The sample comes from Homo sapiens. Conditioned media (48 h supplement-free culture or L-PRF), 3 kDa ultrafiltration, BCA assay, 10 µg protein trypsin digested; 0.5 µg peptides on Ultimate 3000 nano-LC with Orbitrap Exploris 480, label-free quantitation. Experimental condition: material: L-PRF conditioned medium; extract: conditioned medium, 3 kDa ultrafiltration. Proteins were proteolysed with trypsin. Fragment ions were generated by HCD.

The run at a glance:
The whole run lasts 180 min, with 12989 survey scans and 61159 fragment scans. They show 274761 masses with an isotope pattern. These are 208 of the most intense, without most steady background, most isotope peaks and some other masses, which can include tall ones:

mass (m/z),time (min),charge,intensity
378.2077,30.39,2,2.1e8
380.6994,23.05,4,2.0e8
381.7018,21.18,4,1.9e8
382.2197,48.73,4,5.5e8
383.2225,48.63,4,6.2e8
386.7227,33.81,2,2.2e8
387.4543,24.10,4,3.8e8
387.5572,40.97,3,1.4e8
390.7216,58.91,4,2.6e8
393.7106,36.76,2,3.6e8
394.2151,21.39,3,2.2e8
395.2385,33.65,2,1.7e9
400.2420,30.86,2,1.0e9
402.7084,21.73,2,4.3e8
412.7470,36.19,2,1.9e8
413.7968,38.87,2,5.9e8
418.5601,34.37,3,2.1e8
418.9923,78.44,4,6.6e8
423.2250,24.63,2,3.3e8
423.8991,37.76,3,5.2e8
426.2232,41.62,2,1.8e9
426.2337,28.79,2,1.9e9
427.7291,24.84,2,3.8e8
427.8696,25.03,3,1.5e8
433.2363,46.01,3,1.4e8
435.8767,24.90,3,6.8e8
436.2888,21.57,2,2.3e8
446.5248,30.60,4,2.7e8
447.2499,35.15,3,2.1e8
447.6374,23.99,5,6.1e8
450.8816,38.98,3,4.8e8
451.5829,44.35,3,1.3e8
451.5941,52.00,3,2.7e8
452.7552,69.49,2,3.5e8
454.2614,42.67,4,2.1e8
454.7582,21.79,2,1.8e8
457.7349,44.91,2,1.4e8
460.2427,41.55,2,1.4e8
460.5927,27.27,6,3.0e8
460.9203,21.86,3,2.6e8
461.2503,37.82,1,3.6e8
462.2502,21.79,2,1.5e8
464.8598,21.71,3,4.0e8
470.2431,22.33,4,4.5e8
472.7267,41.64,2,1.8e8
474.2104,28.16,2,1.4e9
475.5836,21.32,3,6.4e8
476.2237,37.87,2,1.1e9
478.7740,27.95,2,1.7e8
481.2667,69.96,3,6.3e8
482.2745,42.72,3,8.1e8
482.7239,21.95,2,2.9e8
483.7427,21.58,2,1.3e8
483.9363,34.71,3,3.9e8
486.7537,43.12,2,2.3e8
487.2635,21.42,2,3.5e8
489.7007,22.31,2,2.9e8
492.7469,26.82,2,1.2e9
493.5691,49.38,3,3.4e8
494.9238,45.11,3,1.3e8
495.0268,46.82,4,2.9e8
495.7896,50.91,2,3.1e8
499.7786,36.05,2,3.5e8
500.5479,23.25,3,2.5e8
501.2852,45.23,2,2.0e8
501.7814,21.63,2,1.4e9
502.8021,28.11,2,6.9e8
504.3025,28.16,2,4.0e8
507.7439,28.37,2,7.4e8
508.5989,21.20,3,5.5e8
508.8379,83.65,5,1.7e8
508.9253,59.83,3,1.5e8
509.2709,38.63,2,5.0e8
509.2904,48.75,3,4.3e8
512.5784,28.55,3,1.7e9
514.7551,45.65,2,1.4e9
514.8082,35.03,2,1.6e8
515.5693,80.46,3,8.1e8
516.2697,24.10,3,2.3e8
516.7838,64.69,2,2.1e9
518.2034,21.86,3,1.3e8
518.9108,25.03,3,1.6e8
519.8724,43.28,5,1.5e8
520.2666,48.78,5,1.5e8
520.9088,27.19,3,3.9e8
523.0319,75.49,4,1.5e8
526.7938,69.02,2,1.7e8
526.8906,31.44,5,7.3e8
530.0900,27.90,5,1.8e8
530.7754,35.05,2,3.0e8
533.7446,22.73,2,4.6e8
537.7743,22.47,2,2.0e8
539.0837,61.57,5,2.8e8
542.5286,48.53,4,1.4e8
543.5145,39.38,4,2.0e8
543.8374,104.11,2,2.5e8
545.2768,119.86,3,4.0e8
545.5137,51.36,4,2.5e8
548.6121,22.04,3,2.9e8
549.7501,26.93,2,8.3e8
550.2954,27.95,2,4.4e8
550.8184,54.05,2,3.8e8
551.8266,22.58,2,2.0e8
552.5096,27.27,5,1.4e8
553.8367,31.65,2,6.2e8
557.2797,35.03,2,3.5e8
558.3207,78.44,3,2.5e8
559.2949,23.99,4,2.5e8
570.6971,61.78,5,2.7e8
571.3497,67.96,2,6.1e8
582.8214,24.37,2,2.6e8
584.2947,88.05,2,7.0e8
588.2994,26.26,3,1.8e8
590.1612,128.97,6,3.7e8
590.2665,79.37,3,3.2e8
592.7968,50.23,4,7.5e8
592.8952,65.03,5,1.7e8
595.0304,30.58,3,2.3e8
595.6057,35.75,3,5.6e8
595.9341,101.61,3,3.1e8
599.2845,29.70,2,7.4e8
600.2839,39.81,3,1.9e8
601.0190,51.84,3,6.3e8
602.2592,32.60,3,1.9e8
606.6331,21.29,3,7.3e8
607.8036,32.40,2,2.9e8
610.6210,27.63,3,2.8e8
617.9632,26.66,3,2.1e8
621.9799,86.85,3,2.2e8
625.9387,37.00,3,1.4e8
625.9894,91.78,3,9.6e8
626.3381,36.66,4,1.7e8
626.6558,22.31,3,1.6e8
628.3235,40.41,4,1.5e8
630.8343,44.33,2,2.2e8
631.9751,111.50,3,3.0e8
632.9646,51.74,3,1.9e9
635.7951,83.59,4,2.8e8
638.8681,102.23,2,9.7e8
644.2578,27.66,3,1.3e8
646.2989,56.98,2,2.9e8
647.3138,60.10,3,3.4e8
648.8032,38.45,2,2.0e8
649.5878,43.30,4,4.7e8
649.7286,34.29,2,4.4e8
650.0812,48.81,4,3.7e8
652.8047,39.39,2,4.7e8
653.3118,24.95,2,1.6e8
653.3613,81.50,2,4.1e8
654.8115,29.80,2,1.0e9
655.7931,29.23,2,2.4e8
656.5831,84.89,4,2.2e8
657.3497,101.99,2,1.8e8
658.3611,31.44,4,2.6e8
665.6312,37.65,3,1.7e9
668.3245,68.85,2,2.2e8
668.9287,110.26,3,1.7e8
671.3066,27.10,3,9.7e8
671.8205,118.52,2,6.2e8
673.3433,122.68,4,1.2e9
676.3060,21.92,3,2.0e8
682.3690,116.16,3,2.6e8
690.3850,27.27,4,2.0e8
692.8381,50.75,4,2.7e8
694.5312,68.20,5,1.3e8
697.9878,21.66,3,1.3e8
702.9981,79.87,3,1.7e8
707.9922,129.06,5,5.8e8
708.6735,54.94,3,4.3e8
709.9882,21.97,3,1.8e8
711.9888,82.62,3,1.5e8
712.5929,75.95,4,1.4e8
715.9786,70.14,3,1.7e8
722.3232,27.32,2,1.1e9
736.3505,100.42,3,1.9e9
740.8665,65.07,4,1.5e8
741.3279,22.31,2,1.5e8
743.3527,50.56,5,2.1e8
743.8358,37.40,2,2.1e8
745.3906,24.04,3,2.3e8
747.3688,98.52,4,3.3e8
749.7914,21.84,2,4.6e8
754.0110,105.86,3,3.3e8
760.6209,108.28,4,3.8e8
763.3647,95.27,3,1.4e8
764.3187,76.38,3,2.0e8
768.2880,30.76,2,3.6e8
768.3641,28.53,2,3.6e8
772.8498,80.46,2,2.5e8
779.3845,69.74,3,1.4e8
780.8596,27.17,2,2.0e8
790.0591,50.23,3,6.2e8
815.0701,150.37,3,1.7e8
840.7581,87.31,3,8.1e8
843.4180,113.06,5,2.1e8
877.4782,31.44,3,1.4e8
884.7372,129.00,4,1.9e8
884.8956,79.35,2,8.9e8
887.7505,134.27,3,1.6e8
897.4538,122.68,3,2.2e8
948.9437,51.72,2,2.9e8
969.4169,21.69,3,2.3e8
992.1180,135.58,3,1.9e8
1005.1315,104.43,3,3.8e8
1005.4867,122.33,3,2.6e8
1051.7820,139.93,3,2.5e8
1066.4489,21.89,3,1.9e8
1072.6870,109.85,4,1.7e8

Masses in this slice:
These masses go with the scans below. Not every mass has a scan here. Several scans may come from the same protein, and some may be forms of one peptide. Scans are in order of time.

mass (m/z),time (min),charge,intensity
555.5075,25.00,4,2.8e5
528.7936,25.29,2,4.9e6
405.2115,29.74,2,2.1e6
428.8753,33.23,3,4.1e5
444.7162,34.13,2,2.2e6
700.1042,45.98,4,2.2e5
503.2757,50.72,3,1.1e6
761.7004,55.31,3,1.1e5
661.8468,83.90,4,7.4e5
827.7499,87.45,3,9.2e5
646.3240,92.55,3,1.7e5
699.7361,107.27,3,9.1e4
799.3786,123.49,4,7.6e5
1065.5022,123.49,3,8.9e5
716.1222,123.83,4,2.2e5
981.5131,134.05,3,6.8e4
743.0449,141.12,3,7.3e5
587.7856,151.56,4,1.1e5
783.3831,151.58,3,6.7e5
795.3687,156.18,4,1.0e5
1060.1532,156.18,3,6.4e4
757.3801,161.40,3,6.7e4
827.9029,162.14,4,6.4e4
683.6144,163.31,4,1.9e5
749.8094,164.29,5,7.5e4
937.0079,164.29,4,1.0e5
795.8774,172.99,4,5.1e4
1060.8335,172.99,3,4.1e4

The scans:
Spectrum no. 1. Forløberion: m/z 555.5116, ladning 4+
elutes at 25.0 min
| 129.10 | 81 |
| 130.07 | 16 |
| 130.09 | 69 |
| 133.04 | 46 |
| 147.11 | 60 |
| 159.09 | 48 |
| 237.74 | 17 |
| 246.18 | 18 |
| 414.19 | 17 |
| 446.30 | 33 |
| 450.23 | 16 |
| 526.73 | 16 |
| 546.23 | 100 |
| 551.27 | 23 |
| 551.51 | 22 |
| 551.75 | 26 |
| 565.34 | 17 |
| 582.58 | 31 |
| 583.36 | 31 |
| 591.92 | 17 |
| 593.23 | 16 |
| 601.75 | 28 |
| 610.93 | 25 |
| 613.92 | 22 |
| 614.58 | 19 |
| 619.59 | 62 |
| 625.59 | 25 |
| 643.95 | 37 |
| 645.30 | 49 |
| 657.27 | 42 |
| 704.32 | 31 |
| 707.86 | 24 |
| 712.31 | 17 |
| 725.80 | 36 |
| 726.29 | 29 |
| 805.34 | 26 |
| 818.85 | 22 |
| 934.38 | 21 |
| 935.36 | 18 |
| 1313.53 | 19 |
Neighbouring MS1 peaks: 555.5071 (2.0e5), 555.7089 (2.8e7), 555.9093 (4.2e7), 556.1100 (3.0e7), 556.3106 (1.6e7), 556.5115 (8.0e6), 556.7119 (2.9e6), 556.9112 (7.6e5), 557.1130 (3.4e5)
Annotated peaks: 129.10 y1-H2O+, 130.09 y1-NH3+, 133.04 imm(C(cam)), 147.11 y1+, 159.09 imm(W), 246.18 y2+, 446.30 y4+, 546.23 b4+, 565.34 y5-H2O+, 583.36 y5+, 591.92 b13+++, 593.23 b9++, 625.59 b14+++, 645.30 b5+, 657.27 b10++, 707.86 y11++, 725.80 b11++, 805.34 b6+, 818.85 b12++, 934.38 b7+, 1313.53 b10+
Assignment: ERMEVC(+57.02)ENHQHWHTVVK (prob. 99%)
From: Amyloid beta precursor like protein 2 (APLP2, Q06481)

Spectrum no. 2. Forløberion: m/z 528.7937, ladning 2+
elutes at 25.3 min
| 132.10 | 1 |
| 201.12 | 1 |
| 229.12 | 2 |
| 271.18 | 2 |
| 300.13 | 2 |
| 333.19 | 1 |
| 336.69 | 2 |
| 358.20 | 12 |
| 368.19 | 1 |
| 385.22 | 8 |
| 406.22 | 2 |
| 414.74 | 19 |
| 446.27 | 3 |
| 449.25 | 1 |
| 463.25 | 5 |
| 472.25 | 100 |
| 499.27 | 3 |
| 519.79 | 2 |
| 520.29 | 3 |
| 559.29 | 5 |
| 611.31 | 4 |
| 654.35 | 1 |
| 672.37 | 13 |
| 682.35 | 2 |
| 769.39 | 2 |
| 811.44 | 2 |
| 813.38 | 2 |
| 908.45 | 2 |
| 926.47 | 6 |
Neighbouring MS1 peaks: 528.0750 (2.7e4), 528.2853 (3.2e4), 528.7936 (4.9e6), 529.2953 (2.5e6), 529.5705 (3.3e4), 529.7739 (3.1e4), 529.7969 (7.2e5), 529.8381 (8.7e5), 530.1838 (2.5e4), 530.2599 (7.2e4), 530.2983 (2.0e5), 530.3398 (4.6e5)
Annotated peaks: -
Assignment: not identified

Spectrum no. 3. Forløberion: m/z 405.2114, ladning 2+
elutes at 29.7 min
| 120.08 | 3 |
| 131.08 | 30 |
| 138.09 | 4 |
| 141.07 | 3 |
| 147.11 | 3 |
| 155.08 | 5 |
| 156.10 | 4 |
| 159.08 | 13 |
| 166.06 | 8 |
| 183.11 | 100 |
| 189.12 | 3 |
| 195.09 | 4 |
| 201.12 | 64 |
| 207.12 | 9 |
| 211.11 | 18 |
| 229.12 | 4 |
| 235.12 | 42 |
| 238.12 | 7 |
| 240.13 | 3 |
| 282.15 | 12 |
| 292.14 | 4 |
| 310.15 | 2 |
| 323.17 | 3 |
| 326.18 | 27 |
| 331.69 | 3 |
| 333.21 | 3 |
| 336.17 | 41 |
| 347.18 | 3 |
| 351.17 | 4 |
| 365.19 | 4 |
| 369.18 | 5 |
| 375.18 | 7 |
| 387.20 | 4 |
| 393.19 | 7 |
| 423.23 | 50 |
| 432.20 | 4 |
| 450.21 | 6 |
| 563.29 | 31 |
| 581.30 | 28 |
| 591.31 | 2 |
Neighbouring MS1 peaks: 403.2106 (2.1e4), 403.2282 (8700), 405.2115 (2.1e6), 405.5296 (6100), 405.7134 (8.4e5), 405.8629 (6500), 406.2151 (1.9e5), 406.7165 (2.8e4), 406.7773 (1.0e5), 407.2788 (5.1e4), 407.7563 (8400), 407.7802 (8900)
Annotated peaks: 131.08 internal GT-CO, 141.07 internal GT-H2O, 159.08 internal GT, 189.12 y2+, 195.09 internal HG, 201.12 a2+, 207.12 internal PH-CO, 211.11 b2-H2O+, 229.12 b2+, 235.12 internal PH, 282.15 y6-H2O++, 292.14 internal PHG, 326.18 y3+, 331.69 y7-H2O++, 336.17 internal TPH, 369.18 b4-H2O+, 393.19 internal GTPH, 423.23 y4+, 563.29 y6-H2O+, 581.30 y6+
Assignment: EVGTPHGI (prob. 95%)
From: Hemopexin (HPX, P02790)

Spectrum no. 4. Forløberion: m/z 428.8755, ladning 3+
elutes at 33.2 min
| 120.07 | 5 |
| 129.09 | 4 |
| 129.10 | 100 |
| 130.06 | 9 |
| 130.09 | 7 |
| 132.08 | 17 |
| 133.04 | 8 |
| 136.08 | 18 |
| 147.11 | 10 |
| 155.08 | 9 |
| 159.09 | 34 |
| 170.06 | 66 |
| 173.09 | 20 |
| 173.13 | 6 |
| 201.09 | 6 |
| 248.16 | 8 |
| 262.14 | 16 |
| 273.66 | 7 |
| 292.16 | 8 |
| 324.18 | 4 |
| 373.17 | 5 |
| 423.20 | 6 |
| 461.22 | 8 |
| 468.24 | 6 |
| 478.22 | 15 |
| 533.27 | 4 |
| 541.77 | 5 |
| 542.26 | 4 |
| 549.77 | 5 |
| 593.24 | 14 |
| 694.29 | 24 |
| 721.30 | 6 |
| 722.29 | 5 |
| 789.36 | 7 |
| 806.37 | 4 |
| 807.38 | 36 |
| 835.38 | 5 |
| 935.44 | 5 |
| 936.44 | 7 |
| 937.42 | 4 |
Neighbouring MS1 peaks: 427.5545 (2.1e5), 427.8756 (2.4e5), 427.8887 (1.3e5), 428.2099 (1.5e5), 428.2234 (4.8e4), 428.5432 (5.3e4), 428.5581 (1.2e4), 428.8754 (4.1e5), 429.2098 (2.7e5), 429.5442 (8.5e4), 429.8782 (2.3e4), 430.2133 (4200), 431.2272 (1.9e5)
Annotated peaks: 129.10 y1-H2O+, 130.09 y1-NH3+, 136.08 imm(Y), 147.11 y1+, 159.09 imm(W), 262.14 y2+, 373.17 y3-H2O+, 423.20 parent-NH3+++, 461.22 b3-NH3+, 468.24 y8++, 478.22 y4+, 549.77 y9++, 593.24 y5+, 694.29 y6+, 789.36 y7-H2O+, 807.38 y7+
Assignment: WYKITDSEDK (prob. 99%)
From: Basigin (BSG, P35613)

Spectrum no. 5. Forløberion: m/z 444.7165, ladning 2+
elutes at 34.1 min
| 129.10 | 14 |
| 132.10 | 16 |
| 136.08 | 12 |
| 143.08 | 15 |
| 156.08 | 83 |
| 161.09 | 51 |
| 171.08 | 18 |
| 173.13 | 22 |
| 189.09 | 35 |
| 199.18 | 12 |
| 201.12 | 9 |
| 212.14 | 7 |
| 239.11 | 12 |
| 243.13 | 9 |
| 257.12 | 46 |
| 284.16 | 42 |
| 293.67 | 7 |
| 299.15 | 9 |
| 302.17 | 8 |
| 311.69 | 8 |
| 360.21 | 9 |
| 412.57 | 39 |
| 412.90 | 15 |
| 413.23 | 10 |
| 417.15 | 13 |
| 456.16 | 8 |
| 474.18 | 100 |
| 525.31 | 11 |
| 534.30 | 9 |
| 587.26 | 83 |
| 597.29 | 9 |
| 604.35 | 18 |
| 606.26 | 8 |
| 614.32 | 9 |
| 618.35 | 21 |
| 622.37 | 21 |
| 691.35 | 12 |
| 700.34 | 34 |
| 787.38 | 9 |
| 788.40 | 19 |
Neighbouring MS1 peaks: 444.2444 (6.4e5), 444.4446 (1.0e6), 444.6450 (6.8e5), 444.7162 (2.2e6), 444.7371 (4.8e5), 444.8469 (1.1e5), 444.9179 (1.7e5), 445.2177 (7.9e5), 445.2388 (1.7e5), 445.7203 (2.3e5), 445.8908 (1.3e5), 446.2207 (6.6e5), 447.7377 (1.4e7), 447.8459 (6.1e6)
Annotated peaks: 156.08 y1+, 161.09 a2+, 171.08 b2-H2O+, 173.13 internal SL-CO, 189.09 b2+, 201.12 internal SL, 239.11 y2-H2O+, 257.12 y2+, 284.16 b3-H2O+, 302.17 b3+, 417.15 y3+, 456.16 y4-H2O+, 474.18 y4+, 587.26 y5+, 700.34 y6+, 787.38 y7+
Assignment: TSLLGC(+57.02)TH (prob. 99%)
From: Hemopexin (HPX, P02790)

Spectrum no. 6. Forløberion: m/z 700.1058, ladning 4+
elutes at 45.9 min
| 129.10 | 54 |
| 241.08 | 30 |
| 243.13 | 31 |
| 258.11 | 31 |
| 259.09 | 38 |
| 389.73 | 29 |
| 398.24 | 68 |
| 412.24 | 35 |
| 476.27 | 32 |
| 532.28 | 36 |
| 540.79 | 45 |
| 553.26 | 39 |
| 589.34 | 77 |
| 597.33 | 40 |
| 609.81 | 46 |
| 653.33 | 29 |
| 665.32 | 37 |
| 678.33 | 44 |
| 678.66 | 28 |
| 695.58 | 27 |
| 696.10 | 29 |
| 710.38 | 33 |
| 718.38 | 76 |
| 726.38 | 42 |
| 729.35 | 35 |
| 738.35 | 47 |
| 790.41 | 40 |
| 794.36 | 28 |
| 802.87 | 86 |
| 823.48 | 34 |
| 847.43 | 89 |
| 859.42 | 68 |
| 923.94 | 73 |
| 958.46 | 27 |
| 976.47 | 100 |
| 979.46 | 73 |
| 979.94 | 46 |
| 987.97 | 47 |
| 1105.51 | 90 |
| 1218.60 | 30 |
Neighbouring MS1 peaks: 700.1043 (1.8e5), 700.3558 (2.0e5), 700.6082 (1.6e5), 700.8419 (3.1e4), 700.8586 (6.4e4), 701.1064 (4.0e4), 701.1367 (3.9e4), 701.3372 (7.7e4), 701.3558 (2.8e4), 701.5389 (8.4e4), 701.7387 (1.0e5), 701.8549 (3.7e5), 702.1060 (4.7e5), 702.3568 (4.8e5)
Annotated peaks: 129.10 y1-H2O+, 398.24 b4+, 532.28 y9-H2O++, 553.26 b10++, 609.81 b11++, 665.32 b12-NH3++, 695.58 parent-H2O++++, 726.38 y13++, 790.41 y14++, 958.46 b9+, 1105.51 b10+, 1218.60 b11+
Assignment: RALGDHSQAFLQAIADNNIQDHNVK and a sodium ion in place of a proton (+21.982 Da), position not fixed by the fragments (prob. 25%); something else (prob. 75%)
From: E3 ubiquitin-protein ligase HERC2 (HERC2, O95714) (or a close relative), if the peptide is right

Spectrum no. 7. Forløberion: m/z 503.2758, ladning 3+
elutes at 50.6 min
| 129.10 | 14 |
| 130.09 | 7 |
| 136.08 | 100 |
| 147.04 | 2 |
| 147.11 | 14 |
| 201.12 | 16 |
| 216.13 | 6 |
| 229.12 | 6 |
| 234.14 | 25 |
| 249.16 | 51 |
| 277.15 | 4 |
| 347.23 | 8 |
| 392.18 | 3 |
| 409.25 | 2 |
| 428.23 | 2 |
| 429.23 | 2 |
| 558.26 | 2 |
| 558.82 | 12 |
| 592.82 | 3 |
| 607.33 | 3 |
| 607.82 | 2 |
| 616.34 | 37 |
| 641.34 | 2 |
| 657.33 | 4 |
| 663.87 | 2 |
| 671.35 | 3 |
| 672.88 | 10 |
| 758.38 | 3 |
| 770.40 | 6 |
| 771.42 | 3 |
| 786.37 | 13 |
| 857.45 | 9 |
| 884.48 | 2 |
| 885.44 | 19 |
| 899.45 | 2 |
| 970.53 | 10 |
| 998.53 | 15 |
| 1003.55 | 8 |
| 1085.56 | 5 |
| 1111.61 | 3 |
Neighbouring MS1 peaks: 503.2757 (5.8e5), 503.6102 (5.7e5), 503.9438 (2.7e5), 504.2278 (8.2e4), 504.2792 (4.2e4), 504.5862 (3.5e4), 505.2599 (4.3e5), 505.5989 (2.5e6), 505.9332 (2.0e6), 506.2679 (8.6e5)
Annotated peaks: 129.10 y1-H2O+, 130.09 y1-NH3+, 136.08 imm(Y), 147.11 y1+, 201.12 internal LS, 216.13 y2-H2O+, 229.12 internal ID, 234.14 y2+, 249.16 a2+, 277.15 b2+, 347.23 y3+, 392.18 b3+, 409.25 y7++, 558.82 y10++, 607.33 y11-H2O++, 607.82 y11-NH3++, 616.34 y11++, 663.87 y12-H2O++, 672.88 y12++, 1003.55 y9+
Assignment: YIDIADRSQVLSK (prob. 99%)
From: Phosphatidylinositol transfer protein alpha isoform (PITPNA, Q00169)

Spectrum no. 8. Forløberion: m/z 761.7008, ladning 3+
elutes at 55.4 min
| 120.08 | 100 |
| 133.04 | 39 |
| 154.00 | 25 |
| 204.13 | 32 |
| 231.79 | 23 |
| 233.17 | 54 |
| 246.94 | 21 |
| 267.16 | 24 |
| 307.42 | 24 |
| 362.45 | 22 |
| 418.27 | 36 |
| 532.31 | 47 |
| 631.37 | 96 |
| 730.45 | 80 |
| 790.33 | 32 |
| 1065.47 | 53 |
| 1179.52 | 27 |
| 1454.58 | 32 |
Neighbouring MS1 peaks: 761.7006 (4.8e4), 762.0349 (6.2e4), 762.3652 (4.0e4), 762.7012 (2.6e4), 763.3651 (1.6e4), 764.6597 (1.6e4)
Annotated peaks: 120.08 imm(F), 133.04 imm(C(cam)), 204.13 y2+, 233.17 a2+, 418.27 y4+, 532.31 y5+, 631.37 y6+, 730.45 y7+, 1065.47 b9+, 1179.52 b10+, 1454.58 b12+
Assignment: FLC(+57.02)RQSSGENC(+57.02)DVVVNTLGK (prob. 90%)
From: Polymeric immunoglobulin receptor (PIGR, P01833)

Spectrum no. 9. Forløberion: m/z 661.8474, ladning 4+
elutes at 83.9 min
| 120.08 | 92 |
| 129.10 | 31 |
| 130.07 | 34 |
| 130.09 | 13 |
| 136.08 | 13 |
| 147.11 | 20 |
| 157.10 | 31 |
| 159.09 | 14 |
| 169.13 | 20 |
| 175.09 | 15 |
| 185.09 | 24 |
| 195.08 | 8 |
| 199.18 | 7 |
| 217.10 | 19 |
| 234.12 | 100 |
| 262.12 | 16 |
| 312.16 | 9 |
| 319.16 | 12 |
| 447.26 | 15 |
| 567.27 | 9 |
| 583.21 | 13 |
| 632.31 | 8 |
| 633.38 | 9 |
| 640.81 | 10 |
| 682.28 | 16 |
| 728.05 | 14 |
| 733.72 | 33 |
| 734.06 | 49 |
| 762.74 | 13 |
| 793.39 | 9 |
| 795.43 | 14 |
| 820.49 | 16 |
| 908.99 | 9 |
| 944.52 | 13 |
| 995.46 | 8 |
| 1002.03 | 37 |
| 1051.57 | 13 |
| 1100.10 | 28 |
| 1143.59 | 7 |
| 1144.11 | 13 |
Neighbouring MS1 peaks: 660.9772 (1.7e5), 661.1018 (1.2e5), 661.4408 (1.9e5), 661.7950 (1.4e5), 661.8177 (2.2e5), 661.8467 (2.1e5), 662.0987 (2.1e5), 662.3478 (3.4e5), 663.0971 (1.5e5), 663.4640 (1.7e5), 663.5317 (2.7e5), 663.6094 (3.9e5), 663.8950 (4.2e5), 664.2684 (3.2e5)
Annotated peaks: 120.08 imm(F), 129.10 y1-H2O+, 130.09 y1-NH3+, 147.11 y1+, 157.10 internal PS-CO, 185.09 internal PS, 234.12 a2+, 262.12 b2+, 312.16 internal PVD, 319.16 y3+, 447.26 y4+, 733.72 y20+++, 734.06 y20+++ 13C, 762.74 y21+++, 820.49 y7+, 908.99 y16++, 944.52 y17++, 1002.03 y18++, 1051.57 y19++, 1100.10 y20++, 1143.59 y21++
Assignment: NFPSPVDAAFRQGHNSVFLIKGDK (prob. 90%)
From: Hemopexin (HPX, P02790)

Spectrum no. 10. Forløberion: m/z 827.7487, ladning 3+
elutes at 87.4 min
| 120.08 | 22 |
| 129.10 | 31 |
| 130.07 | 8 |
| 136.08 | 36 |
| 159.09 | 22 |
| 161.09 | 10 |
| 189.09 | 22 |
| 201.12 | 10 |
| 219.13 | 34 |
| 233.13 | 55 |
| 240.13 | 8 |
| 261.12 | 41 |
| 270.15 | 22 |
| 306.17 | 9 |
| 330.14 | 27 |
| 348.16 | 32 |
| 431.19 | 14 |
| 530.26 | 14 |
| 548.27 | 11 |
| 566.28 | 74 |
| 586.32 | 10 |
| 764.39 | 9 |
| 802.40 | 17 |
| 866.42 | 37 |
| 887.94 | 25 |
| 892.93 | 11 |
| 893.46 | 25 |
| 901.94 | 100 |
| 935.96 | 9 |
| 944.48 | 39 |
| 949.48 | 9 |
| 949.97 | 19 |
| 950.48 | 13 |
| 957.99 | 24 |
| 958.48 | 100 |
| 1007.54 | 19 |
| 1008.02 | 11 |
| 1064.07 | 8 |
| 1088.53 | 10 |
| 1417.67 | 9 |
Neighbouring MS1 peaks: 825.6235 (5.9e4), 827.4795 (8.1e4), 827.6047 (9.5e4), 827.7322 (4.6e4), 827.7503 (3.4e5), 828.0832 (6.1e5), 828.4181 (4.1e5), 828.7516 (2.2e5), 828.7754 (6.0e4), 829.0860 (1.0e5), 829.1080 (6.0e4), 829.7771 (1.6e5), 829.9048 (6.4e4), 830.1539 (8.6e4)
Annotated peaks: -
Assignment: no peptide assigned

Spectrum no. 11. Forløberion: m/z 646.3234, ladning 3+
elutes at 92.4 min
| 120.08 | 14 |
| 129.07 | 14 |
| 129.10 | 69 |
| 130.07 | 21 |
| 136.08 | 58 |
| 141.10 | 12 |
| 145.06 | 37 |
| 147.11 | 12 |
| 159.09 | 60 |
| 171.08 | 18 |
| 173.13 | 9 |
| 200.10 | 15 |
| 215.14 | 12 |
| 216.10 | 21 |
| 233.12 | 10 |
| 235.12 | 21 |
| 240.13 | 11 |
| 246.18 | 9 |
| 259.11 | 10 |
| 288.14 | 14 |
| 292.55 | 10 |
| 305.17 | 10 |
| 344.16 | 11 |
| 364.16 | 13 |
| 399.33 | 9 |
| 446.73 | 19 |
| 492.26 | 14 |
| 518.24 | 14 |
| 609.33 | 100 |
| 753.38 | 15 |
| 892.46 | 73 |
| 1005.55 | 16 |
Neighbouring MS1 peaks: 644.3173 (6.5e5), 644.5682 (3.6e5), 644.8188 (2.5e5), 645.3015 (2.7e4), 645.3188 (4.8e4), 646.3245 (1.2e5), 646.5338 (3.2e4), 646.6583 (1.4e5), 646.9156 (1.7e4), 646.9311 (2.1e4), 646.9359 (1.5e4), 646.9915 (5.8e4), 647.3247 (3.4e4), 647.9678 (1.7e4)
Annotated peaks: 129.07 internal GA, 145.06 b2+, 159.09 imm(W), 200.10 internal AQ, 216.10 b3+, 235.12 internal PH, 246.18 y2+, 288.14 internal TW, 305.17 y5++, 344.16 b4+, 364.16 internal PHE, 446.73 y7++, 492.26 internal PHEK, 609.33 y5+, 753.38 y12-NH3++, 892.46 y7+, 1005.55 y8+
Assignment: SGAQATWTELPWPHEKV (prob. 90%)
From: Hemopexin (HPX, P02790)

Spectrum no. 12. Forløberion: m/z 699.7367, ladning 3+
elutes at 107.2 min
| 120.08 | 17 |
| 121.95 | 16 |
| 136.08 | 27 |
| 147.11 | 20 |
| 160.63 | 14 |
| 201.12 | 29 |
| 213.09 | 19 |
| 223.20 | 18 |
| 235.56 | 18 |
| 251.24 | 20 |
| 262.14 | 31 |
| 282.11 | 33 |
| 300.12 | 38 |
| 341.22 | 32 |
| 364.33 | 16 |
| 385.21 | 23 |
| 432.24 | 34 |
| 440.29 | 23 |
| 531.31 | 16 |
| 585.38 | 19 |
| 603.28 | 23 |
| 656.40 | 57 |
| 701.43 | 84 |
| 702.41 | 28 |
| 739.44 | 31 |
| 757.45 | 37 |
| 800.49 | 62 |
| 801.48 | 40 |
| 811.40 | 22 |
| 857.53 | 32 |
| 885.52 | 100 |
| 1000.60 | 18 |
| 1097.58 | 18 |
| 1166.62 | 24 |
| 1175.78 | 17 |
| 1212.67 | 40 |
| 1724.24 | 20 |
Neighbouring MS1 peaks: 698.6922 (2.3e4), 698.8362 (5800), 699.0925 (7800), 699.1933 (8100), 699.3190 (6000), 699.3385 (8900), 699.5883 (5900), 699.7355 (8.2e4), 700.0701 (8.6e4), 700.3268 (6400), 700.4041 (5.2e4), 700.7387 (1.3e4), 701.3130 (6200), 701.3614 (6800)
Annotated peaks: 147.11 y1+, 201.12 b2+, 213.09 internal PD, 262.14 y2+, 282.11 internal PDS-H2O, 300.12 internal PDS, 341.22 internal GIVA, 385.21 internal VAVD, 432.24 y4+, 531.31 y5+, 656.40 b6+, 701.43 y7+, 739.44 b7-H2O+, 757.45 b7+, 800.49 y8+, 885.52 b8+, 1000.60 y10+, 1097.58 b10+, 1166.62 b11-H2O+, 1212.67 y12+
Assignment: SLRISVTQPDSIVGIVAVDK (prob. 99%)
From: CD109 antigen (CD109, Q6YHK3)

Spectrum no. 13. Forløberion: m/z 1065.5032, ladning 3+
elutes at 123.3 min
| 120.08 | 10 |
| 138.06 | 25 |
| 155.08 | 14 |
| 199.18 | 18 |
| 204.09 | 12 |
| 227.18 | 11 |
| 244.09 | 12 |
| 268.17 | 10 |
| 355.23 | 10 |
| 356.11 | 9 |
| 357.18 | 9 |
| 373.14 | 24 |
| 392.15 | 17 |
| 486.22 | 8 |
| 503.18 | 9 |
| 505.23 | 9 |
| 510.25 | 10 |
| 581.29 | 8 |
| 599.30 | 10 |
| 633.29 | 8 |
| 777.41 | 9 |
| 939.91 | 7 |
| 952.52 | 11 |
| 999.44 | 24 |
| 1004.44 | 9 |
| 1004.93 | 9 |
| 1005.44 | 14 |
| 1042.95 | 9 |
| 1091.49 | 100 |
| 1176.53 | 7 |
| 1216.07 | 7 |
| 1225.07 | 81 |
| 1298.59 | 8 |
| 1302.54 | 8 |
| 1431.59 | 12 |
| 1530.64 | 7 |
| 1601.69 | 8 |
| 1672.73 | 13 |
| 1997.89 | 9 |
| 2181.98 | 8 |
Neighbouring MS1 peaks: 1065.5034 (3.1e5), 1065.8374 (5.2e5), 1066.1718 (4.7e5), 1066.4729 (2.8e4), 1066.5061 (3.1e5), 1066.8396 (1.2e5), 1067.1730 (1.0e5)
Annotated peaks: 120.08 imm(F), 155.08 internal PG, 199.18 a2+, 227.18 b2+, 244.09 internal QD, 268.17 internal PGI, 355.23 b3+, 357.18 y4-H2O+, 373.14 internal QDE, 392.15 internal DEF, 486.22 y5-NH3+, 581.29 b5-H2O+, 599.30 b5+, 999.44 y18++, 1005.44 y9+, 1042.95 y19++, 1091.49 y20++, 1176.53 y22++, 1216.07 y23-H2O++, 1225.07 y23++, 1298.59 y24++, 1302.54 y11+, 1431.59 y12+, 1530.64 y13+, 1601.69 y14+, 1672.73 y15+, 1997.89 y18+, 2181.98 y20+
Assignment: LLQDEFPGIPSPLDAAVEC(+57.02)HRGEC(+57.02)QAEGV (prob. 99%)
From: Hemopexin (HPX, P02790)

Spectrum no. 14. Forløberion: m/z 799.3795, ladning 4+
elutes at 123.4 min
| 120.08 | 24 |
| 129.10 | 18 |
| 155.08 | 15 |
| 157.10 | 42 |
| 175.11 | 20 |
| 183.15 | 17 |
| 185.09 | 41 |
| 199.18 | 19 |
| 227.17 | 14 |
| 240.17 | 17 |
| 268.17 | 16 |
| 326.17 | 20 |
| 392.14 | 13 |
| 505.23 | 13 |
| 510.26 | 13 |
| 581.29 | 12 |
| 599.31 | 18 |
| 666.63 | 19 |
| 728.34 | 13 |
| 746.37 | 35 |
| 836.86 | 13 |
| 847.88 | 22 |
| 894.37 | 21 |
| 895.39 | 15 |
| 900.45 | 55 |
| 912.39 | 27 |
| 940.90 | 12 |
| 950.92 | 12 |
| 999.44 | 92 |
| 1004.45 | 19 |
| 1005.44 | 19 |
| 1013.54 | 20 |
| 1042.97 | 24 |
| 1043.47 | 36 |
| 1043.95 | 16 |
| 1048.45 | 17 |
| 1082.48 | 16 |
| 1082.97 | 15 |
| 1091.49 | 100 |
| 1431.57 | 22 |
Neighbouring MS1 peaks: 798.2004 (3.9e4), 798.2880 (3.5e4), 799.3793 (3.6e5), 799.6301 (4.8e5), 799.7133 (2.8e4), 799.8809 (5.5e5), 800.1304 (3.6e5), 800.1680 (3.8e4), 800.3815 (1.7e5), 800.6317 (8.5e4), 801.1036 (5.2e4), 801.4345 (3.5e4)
Same neutral mass as scan 13, at another charge and at about the same time. Recurring here: scan 13's b2+, b5+, y9+, y12+, y18++, y19++ and y20++.
Annotated peaks: 120.08 imm(F), 155.08 internal PG, 157.10 y2-H2O+, 175.11 y2+, 185.09 internal PS, 199.18 a2+, 227.17 b2+, 268.17 internal PGI, 326.17 internal PLD, 392.14 internal DEF, 510.26 internal PSPLD, 581.29 b5-H2O+, 599.31 b5+, 666.63 y18+++, 746.37 b6+, 836.86 y15++, 894.37 y16++, 900.45 b8+, 950.92 y17++, 999.44 y18++, 1005.44 y9+, 1013.54 b9+, 1042.97 y19++, 1043.47 y19++ 13C, 1082.48 y20-H2O++, 1082.97 y20-NH3++, 1091.49 y20++, 1431.57 y12+
Assignment: LLQDEFPGIPSPLDAAVEC(+57.02)HRGEC(+57.02)QAEGV (prob. 90%)
From: Hemopexin (HPX, P02790)

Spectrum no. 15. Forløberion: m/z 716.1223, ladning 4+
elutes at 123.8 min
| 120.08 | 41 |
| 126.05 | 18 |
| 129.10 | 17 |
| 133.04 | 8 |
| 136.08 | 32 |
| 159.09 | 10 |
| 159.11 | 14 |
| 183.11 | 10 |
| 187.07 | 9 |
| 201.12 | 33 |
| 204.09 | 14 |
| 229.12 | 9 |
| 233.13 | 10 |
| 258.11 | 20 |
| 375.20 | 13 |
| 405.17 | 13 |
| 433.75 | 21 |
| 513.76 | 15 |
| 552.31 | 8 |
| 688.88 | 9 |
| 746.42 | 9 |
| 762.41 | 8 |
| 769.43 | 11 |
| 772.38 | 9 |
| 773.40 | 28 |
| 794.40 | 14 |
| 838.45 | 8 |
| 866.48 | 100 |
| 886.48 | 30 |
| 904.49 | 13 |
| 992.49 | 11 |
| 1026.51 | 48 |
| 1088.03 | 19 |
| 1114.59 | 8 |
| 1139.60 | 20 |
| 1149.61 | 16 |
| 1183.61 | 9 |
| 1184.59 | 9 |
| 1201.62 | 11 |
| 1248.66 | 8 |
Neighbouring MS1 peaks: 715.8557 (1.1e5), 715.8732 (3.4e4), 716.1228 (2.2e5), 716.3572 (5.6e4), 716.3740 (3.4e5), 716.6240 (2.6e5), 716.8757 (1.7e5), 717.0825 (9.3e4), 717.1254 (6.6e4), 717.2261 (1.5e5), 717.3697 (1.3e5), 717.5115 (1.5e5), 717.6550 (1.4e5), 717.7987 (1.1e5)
Annotated peaks: 120.08 imm(F), 133.04 imm(C(cam)), 187.07 internal DA, 201.12 a2+, 229.12 b2+, 258.11 internal DAA, 405.17 internal DAAF, 433.75 y8++, 513.76 y9++, 769.43 y7+, 772.38 y14++, 773.40 b8-H2O+, 866.48 y8+, 886.48 b9-H2O+, 904.49 b9+, 1026.51 y9+, 1114.59 b11-H2O+, 1139.60 y10+, 1201.62 b12-H2O+
Assignment: EVGTPHGIILDSVDAAFIC(+57.02)PGSSRLHI (prob. 90%)
From: Hemopexin (HPX, P02790)

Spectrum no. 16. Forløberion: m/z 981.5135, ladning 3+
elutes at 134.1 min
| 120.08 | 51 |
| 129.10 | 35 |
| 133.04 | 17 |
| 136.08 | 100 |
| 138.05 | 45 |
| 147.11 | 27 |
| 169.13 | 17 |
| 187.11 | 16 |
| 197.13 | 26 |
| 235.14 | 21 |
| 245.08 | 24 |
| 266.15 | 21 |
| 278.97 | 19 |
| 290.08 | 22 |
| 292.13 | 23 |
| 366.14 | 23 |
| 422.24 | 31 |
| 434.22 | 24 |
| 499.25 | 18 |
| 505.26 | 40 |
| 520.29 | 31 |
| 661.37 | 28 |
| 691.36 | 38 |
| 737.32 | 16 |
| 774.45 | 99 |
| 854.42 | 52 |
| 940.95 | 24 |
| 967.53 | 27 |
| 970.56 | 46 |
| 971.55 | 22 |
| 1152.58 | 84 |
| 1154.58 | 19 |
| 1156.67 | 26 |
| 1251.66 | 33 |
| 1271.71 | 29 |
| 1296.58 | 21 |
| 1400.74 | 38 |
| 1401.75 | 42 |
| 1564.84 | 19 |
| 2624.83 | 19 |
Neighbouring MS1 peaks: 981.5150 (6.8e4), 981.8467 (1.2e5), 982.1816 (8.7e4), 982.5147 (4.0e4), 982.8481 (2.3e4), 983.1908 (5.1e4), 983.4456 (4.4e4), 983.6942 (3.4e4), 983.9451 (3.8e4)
Annotated peaks: 129.10 y1-H2O+, 136.08 imm(Y), 147.11 y1+, 169.13 internal PV-CO, 187.11 internal VS, 197.13 internal PV, 245.08 internal DE, 434.22 y4+, 505.26 y5+, 520.29 b9-H2O++, 661.37 b5+, 691.36 y7+, 774.45 b6+, 854.42 y8+, 970.56 b8+, 1152.58 y11+, 1156.67 b10+, 1251.66 y12+, 1271.71 b11+, 1400.74 b12+, 1401.75 b12+ 13C
Assignment: EYRVILPVSVDEYQVGQLYSVAEASK (prob. 99%)
From: Phosphatidylinositol transfer protein alpha isoform (PITPNA, Q00169)

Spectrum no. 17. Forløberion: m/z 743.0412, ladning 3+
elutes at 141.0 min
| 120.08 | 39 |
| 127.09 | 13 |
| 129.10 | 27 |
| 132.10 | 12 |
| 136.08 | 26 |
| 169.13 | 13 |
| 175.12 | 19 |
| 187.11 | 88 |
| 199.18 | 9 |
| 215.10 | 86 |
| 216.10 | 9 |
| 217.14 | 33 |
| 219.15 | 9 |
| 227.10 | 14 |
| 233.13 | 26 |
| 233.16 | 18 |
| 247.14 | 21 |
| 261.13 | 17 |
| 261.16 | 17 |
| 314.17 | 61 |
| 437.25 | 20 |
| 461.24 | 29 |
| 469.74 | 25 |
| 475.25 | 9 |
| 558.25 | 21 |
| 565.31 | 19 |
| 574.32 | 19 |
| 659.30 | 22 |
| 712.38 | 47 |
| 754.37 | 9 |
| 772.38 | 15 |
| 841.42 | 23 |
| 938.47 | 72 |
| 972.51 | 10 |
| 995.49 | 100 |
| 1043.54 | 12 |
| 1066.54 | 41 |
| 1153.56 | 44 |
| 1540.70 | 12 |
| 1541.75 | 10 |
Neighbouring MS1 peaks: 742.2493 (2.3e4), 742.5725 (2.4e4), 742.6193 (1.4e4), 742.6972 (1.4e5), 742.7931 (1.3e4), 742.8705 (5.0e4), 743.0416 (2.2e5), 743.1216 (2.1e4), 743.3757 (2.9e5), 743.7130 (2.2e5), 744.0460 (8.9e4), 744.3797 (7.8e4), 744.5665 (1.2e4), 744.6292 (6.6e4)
Annotated peaks: 120.08 imm(F), 136.08 imm(Y), 175.12 y1+, 187.11 a2+, 215.10 b2+, 227.10 internal PE, 233.16 internal FL-CO, 247.14 internal VF, 261.16 internal FL, 314.17 b3+, 437.25 y3+, 461.24 b4+, 469.74 y7++, 565.31 y4+, 574.32 b5+, 712.38 y5+, 841.42 y6+, 938.47 y7+, 995.49 y8+, 1066.54 y9+, 1153.56 y10+, 1540.70 y14+
Assignment: DVVFLIDGSQSAGPEFQYVR (prob. 99%)
From: Collagen alpha-3(VI) chain (COL6A3, P12111)

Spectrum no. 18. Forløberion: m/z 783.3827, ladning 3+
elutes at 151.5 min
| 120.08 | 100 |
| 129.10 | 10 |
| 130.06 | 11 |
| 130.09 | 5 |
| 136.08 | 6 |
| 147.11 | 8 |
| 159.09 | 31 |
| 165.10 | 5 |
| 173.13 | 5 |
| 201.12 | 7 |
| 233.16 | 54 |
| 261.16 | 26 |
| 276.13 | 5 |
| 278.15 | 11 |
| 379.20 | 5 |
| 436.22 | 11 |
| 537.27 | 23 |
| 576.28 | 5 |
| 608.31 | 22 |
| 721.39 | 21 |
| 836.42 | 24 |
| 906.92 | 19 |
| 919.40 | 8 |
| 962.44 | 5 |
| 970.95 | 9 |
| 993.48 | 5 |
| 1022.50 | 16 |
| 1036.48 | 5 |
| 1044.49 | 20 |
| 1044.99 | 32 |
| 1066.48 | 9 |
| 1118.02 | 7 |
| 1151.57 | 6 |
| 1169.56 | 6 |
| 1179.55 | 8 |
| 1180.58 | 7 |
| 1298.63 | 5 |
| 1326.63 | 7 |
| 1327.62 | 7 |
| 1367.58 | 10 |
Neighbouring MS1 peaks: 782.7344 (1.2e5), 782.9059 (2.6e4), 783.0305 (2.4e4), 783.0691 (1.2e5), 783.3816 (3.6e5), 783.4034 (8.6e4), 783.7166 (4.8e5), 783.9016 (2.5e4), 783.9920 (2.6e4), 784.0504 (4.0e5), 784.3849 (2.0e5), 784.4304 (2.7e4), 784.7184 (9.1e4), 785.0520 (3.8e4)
Annotated peaks: 120.08 imm(F), 129.10 y1-H2O+, 130.09 y1-NH3+, 147.11 y1+, 159.09 imm(W), 233.16 a2+, 261.16 b2+, 276.13 internal FQ, 278.15 y2+, 379.20 y3+, 436.22 y4+, 537.27 y5+, 576.28 b5-NH3+, 608.31 y6+, 721.39 y7+, 836.42 y8+, 906.92 y15++, 962.44 y16-NH3++, 970.95 y16++, 993.48 b8+, 1022.50 y9+, 1044.49 y17++, 1044.99 y17++ 13C, 1118.02 y18++, 1151.57 a9+, 1169.56 y10+, 1179.55 b9+, 1298.63 a10+, 1326.63 b10+
Assignment: LFFQGDREWFWDLATGTMK (prob. 90%)
From: Hemopexin (HPX, P02790)

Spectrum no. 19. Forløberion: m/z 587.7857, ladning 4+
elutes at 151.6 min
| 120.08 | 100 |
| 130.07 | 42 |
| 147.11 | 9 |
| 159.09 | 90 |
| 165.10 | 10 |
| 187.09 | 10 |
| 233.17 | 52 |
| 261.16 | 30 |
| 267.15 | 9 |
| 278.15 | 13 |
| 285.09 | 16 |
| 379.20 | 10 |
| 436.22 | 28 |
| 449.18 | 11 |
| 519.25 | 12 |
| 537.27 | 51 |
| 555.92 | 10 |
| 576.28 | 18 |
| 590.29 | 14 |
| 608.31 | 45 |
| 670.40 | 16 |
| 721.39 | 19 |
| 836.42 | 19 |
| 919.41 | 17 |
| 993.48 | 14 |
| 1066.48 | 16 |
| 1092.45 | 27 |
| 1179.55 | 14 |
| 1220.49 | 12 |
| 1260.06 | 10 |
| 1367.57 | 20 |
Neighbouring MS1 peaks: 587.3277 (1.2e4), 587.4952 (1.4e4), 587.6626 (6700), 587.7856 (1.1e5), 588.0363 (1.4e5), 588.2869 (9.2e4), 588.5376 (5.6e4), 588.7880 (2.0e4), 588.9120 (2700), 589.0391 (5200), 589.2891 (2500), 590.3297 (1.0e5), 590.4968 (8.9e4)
Same neutral mass as scan 18, in a different charge state and at about the same time. Shared peaks include scan 18's y1+, y2+, y3+, y4+, y5+, y6+, y7+ and y8+.
Annotated peaks: 120.08 imm(F), 147.11 y1+, 159.09 imm(W), 233.17 a2+, 261.16 b2+, 278.15 y2+, 379.20 y3+, 436.22 y4+, 519.25 b4-NH3+, 537.27 y5+, 576.28 b5-NH3+, 590.29 b9++, 608.31 y6+, 721.39 y7+, 836.42 y8+, 993.48 b8+, 1179.55 b9+
Assignment: LFFQGDREWFWDLATGTMK (prob. 99%)
From: Hemopexin (HPX, P02790)

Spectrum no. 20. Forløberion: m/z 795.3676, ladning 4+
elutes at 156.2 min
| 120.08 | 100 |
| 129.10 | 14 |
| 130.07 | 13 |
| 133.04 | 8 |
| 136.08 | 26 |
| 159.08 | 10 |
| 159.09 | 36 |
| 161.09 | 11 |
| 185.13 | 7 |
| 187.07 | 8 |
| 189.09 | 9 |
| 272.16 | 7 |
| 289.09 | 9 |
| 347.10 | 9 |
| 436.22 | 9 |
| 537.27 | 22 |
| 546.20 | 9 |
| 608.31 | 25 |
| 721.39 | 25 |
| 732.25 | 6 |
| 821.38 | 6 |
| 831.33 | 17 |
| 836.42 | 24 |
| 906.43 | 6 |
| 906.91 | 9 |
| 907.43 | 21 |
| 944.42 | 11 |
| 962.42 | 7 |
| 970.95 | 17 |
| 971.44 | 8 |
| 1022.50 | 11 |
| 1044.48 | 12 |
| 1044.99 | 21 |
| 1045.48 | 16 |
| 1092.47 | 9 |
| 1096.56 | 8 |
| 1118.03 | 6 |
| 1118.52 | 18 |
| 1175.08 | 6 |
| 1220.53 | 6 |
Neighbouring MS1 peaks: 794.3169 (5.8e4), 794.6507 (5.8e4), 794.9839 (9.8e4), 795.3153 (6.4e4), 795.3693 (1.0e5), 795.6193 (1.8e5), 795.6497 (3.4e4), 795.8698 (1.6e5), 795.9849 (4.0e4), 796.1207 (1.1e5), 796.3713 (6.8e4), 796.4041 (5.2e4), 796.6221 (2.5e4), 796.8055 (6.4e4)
Relative to scan 18, this peptide measures about 830.32 Da heavier. Shared peaks include that scan's y6+, y7+, y8+, y9+, y15++, y16++, y17++ and y18++.
Annotated peaks: 120.08 imm(F), 129.10 y1-H2O+, 133.04 imm(C(cam)), 159.08 a2+, 159.09 imm(W), 185.13 internal LA, 187.07 b2+, 289.09 internal C(+57.02)Q, 347.10 b3+, 436.22 y4+, 537.27 y5+, 546.20 b5+, 608.31 y6+, 721.39 y7+, 732.25 b7+, 831.33 b8+, 836.42 y8+, 906.91 y15++, 944.42 b9+, 962.42 y16-NH3++, 970.95 y16++, 1022.50 y9+, 1044.48 y17++, 1118.03 y18++, 1220.53 b11-H2O+
Assignment: GEC(+57.02)QAEGVLFFQGDREWFWDLATGTMK (prob. 99%)
From: Hemopexin (HPX, P02790)

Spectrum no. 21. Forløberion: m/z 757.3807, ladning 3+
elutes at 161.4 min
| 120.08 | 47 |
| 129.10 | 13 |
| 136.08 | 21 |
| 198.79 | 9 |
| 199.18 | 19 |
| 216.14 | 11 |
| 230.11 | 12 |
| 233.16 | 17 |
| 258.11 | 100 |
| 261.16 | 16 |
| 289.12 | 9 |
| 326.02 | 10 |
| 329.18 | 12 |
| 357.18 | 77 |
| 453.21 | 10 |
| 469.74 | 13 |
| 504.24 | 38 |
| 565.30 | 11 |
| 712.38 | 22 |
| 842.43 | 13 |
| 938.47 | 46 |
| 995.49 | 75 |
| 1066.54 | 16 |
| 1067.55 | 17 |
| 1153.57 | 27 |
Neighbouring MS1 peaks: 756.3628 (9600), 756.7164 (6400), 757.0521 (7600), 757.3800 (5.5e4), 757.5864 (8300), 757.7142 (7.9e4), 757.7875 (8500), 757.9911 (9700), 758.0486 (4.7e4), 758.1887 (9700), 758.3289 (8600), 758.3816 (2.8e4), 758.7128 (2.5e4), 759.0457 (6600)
Annotated peaks: 120.08 imm(F), 136.08 imm(Y), 230.11 a2+, 233.16 internal FL-CO, 258.11 b2+, 261.16 internal FL, 329.18 a3+, 357.18 b3+, 469.74 y7++, 504.24 b4+, 565.30 y4+, 712.38 y5+, 938.47 y7+, 995.49 y8+, 1066.54 y9+, 1067.55 y9+ 13C, 1153.57 y10+
Assignment: (+43.01)-DVVFLIDGSQSAGPEFQYVR (prob. 35%); something else (prob. 65%)
From: Collagen alpha-3(VI) chain (COL6A3, P12111), if the peptide is right

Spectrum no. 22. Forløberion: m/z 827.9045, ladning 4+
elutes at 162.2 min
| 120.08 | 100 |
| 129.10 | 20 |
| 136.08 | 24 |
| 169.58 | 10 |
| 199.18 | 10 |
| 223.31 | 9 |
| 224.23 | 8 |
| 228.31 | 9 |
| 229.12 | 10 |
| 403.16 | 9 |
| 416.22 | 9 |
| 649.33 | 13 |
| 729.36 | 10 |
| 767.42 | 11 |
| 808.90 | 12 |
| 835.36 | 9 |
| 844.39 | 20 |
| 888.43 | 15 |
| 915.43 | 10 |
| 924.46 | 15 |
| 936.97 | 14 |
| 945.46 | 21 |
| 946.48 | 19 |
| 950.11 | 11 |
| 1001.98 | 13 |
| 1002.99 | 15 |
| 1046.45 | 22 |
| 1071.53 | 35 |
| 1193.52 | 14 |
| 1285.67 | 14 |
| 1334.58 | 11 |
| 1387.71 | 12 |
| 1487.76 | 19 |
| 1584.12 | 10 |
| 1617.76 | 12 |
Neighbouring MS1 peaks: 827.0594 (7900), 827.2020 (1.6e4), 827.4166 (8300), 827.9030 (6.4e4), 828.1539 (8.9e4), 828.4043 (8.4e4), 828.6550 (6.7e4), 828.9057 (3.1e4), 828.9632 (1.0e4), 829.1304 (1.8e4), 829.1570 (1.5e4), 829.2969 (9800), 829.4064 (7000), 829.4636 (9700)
Annotated peaks: 120.08 imm(F), 129.10 y1-H2O+, 229.12 internal DI, 649.33 y5+, 808.90 y13++, 924.46 y7+, 945.46 y16++, 1046.45 b11+, 1071.53 y8+, 1193.52 b12+, 1285.67 y10+, 1487.76 y12+
Assignment: AAGSDVDIDMAFILDSAETTTLFQFNEMKK (prob. 90%)
From: Collagen alpha-3(VI) chain (COL6A3, P12111)

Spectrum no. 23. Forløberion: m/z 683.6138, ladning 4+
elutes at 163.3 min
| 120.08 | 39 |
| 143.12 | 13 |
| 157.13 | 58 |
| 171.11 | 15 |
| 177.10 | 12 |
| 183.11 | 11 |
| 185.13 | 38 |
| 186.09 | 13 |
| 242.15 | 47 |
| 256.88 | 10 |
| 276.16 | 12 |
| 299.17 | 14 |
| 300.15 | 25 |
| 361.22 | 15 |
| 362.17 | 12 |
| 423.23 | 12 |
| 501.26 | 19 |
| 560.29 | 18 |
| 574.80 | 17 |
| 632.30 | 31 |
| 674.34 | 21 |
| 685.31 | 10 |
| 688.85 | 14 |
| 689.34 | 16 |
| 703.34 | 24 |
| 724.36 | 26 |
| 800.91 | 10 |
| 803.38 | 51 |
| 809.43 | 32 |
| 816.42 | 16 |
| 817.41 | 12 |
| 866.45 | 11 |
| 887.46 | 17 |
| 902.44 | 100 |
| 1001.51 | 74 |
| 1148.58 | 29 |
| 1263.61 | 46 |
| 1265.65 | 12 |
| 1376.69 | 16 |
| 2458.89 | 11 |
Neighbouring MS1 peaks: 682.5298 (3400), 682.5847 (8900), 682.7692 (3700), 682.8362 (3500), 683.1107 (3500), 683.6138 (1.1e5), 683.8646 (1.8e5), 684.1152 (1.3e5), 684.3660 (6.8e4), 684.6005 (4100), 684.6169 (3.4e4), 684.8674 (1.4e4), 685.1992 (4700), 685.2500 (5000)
Annotated peaks: 120.08 imm(F), 143.12 internal LG-CO, 157.13 a2+, 171.11 internal LG, 185.13 b2+, 186.09 internal AN, 242.15 b3+, 276.16 y2+, 300.15 internal GEL, 362.17 internal DFV, 423.23 y3+, 501.26 y8++, 560.29 y4+, 574.80 y9++, 632.30 y10++, 674.34 y5+, 688.85 y11++, 703.34 b8+, 724.36 y12++, 800.91 y14-NH3++, 803.38 y6+, 809.43 y14++, 816.42 b9+, 887.46 b10+, 902.44 y7+, 1001.51 b11+, 1148.58 y9+, 1263.61 y10+, 1265.65 y24-NH3++, 1376.69 y11+
Assignment: ALGFAGGELANIGLALDFVVENHFTR (prob. 99%)
From: Collagen alpha-3(VI) chain (COL6A3, P12111)

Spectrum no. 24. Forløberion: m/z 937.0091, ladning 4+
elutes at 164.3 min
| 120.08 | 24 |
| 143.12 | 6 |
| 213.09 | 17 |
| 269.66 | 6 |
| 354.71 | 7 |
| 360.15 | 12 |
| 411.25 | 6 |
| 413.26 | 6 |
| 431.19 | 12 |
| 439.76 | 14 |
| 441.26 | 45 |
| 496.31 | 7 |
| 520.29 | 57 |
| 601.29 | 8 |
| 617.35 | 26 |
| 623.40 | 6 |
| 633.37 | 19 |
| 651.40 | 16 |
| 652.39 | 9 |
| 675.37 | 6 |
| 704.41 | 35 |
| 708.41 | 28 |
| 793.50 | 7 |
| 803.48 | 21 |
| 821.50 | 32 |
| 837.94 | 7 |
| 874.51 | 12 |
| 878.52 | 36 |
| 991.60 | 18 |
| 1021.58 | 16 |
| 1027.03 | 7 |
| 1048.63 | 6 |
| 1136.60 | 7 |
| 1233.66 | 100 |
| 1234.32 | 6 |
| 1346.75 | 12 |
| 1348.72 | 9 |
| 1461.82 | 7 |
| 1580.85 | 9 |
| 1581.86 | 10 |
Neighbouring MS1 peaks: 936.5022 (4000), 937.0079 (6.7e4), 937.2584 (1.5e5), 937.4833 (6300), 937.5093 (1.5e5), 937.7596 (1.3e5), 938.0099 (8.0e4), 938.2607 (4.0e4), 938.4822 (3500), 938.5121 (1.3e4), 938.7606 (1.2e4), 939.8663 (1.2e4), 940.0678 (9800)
Annotated peaks: 120.08 imm(F), 213.09 internal PD, 269.66 b6++, 354.71 b8++, 360.15 internal PDF, 411.25 b9++, 413.26 a5+, 431.19 internal PDFA, 439.76 b10++, 441.26 b5+, 496.31 b11++, 520.29 y4+, 623.40 a7+, 633.37 y5+, 651.40 b7+, 704.41 y6+, 708.41 b8+, 803.48 y7+, 821.50 b9+, 837.94 b18-NH3++, 874.51 y8+, 878.52 b10+, 991.60 b11+, 1021.58 y9+, 1048.63 b12+, 1136.60 y10+, 1233.66 y11+, 1346.75 y12+, 1348.72 b15+, 1461.82 b16+, 1580.85 y14+, 1581.86 y14+ 13C
Assignment: RGGAVPIGIGIGNADITEMQTISFIPDFAVAIPTFR (prob. 90%)
From: Collagen alpha-3(VI) chain (COL6A3, P12111)

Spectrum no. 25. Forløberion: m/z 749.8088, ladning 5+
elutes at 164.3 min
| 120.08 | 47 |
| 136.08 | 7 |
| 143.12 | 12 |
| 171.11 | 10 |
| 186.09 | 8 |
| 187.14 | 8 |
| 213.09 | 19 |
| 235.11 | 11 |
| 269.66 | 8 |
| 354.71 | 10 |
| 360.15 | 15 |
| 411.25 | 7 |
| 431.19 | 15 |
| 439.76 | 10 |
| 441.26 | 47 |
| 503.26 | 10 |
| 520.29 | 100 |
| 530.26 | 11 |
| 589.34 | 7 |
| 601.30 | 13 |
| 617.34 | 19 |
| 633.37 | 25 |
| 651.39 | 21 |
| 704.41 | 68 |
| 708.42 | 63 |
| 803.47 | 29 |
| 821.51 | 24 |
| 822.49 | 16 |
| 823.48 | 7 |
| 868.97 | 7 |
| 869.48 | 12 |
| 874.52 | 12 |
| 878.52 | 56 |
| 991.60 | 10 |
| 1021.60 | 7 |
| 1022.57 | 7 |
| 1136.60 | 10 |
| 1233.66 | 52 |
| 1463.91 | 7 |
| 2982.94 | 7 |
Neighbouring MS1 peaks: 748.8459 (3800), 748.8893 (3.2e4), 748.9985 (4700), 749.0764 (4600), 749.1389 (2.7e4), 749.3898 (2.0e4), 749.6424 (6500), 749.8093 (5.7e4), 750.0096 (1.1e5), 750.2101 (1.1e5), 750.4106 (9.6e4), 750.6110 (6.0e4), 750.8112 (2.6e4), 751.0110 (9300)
Same neutral mass as scan 24, at another charge and at about the same time. The peaks in common include scan 24's b11+, y4+, y5+, y6+, y7+, y8+, y10+ and y11+.
Annotated peaks: 120.08 imm(F), 143.12 internal AV-CO, 171.11 internal AV, 186.09 internal NA, 213.09 internal PD, 235.11 internal SF, 269.66 b6++, 354.71 b8++, 360.15 internal PDF, 411.25 b9++, 431.19 internal PDFA, 439.76 b10++, 441.26 b5+, 503.26 y4-NH3+, 520.29 y4+, 530.26 internal PDFAV, 601.30 internal PDFAVA, 633.37 y5+, 651.39 b7+, 704.41 y6+, 708.42 b8+, 803.47 y7+, 821.51 b9+, 874.52 y8+, 878.52 b10+, 991.60 b11+, 1136.60 y10+, 1233.66 y11+
Assignment: RGGAVPIGIGIGNADITEMQTISFIPDFAVAIPTFR (prob. 90%)
From: Collagen alpha-3(VI) chain (COL6A3, P12111)

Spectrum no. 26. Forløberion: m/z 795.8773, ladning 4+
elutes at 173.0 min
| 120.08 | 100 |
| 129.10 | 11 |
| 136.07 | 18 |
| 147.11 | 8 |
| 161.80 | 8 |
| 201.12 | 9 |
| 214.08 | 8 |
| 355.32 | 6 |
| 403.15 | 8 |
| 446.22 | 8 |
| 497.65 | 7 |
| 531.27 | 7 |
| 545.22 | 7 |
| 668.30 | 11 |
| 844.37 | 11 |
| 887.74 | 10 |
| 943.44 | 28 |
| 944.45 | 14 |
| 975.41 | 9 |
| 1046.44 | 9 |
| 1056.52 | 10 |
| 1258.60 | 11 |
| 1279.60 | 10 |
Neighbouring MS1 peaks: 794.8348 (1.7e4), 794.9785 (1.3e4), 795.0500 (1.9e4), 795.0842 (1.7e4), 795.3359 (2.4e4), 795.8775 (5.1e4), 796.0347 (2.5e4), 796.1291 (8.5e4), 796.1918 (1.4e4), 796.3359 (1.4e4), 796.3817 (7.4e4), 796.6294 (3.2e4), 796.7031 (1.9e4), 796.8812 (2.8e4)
Annotated peaks: 120.08 imm(F), 129.10 y1-H2O+, 147.11 y1+, 403.15 internal DSAE, 668.30 y5+, 844.37 b9+, 943.44 y7+, 975.41 b10+, 1046.44 b11+, 1056.52 y8+, 1258.60 y10+
Assignment: AAGSDVDIDMAFILDSAETTTLFQFNEMK (prob. 90%)
From: Collagen alpha-3(VI) chain (COL6A3, P12111)

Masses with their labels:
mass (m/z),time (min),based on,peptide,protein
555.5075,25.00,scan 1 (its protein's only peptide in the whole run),ERMEVC(+57.02)ENHQHWHTVVK,APLP2 (rests on one peptide)
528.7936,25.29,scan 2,unknown,-
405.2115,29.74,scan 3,EVGTPHGI,HPX
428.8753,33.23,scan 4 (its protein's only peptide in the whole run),WYKITDSEDK,BSG (rests on one peptide)
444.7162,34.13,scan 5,TSLLGC(+57.02)TH,HPX
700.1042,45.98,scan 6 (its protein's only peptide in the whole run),RALGDHSQAFLQAIADNNIQDHNVK with a sodium ion in place of a proton (+21.982 Da); the site is not settled (only a guess),"HERC2 (or a close relative), if the peptide is right (rests on one peptide)"
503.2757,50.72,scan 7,YIDIADRSQVLSK,PITPNA
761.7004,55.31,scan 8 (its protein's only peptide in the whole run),FLC(+57.02)RQSSGENC(+57.02)DVVVNTLGK,PIGR (rests on one peptide)
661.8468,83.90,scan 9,NFPSPVDAAFRQGHNSVFLIKGDK,HPX
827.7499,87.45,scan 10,unknown,-
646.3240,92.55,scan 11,SGAQATWTELPWPHEKV,HPX
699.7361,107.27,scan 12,SLRISVTQPDSIVGIVAVDK,CD109
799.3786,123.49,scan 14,LLQDEFPGIPSPLDAAVEC(+57.02)HRGEC(+57.02)QAEGV,HPX
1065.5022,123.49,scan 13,LLQDEFPGIPSPLDAAVEC(+57.02)HRGEC(+57.02)QAEGV,HPX
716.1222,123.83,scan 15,EVGTPHGIILDSVDAAFIC(+57.02)PGSSRLHI,HPX
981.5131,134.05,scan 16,EYRVILPVSVDEYQVGQLYSVAEASK,PITPNA
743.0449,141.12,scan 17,DVVFLIDGSQSAGPEFQYVR,COL6A3
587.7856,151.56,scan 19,LFFQGDREWFWDLATGTMK,HPX
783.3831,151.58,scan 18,LFFQGDREWFWDLATGTMK,HPX
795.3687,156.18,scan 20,GEC(+57.02)QAEGVLFFQGDREWFWDLATGTMK,HPX
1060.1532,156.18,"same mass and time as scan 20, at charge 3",GEC(+57.02)QAEGVLFFQGDREWFWDLATGTMK,HPX
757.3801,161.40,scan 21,(+43.01)-DVVFLIDGSQSAGPEFQYVR (only a guess),"COL6A3, if the peptide is right"
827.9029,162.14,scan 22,AAGSDVDIDMAFILDSAETTTLFQFNEMKK,COL6A3
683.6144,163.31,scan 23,ALGFAGGELANIGLALDFVVENHFTR,COL6A3
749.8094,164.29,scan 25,RGGAVPIGIGIGNADITEMQTISFIPDFAVAIPTFR,COL6A3
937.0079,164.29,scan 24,RGGAVPIGIGIGNADITEMQTISFIPDFAVAIPTFR,COL6A3
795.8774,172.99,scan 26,AAGSDVDIDMAFILDSAETTTLFQFNEMK,COL6A3
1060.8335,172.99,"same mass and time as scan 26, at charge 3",AAGSDVDIDMAFILDSAETTTLFQFNEMK,COL6A3

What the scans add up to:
- Scans 3, 5, 9, 11, 13, 14, 15, 18, 19 and 20: 8 peptides of Hemopexin (HPX, P02790). These scans cover residues 92-115, 131-178, 348-374, 387-403 and 455-462 of its 462 residues.
- Scans 7 and 16: 2 peptides of Phosphatidylinositol transfer protein alpha isoform (PITPNA, Q00169). These scans cover residues 6-31 and 140-152 of its 270 residues.
- Scans 17, 22, 23, 24, 25 and 26: 5 peptides of Collagen alpha-3(VI) chain (COL6A3, P12111). These scans cover residues 311-336, 1157-1192, 1233-1252 and 2611-2640 of its 3177 residues. Scan 21 may belong here too.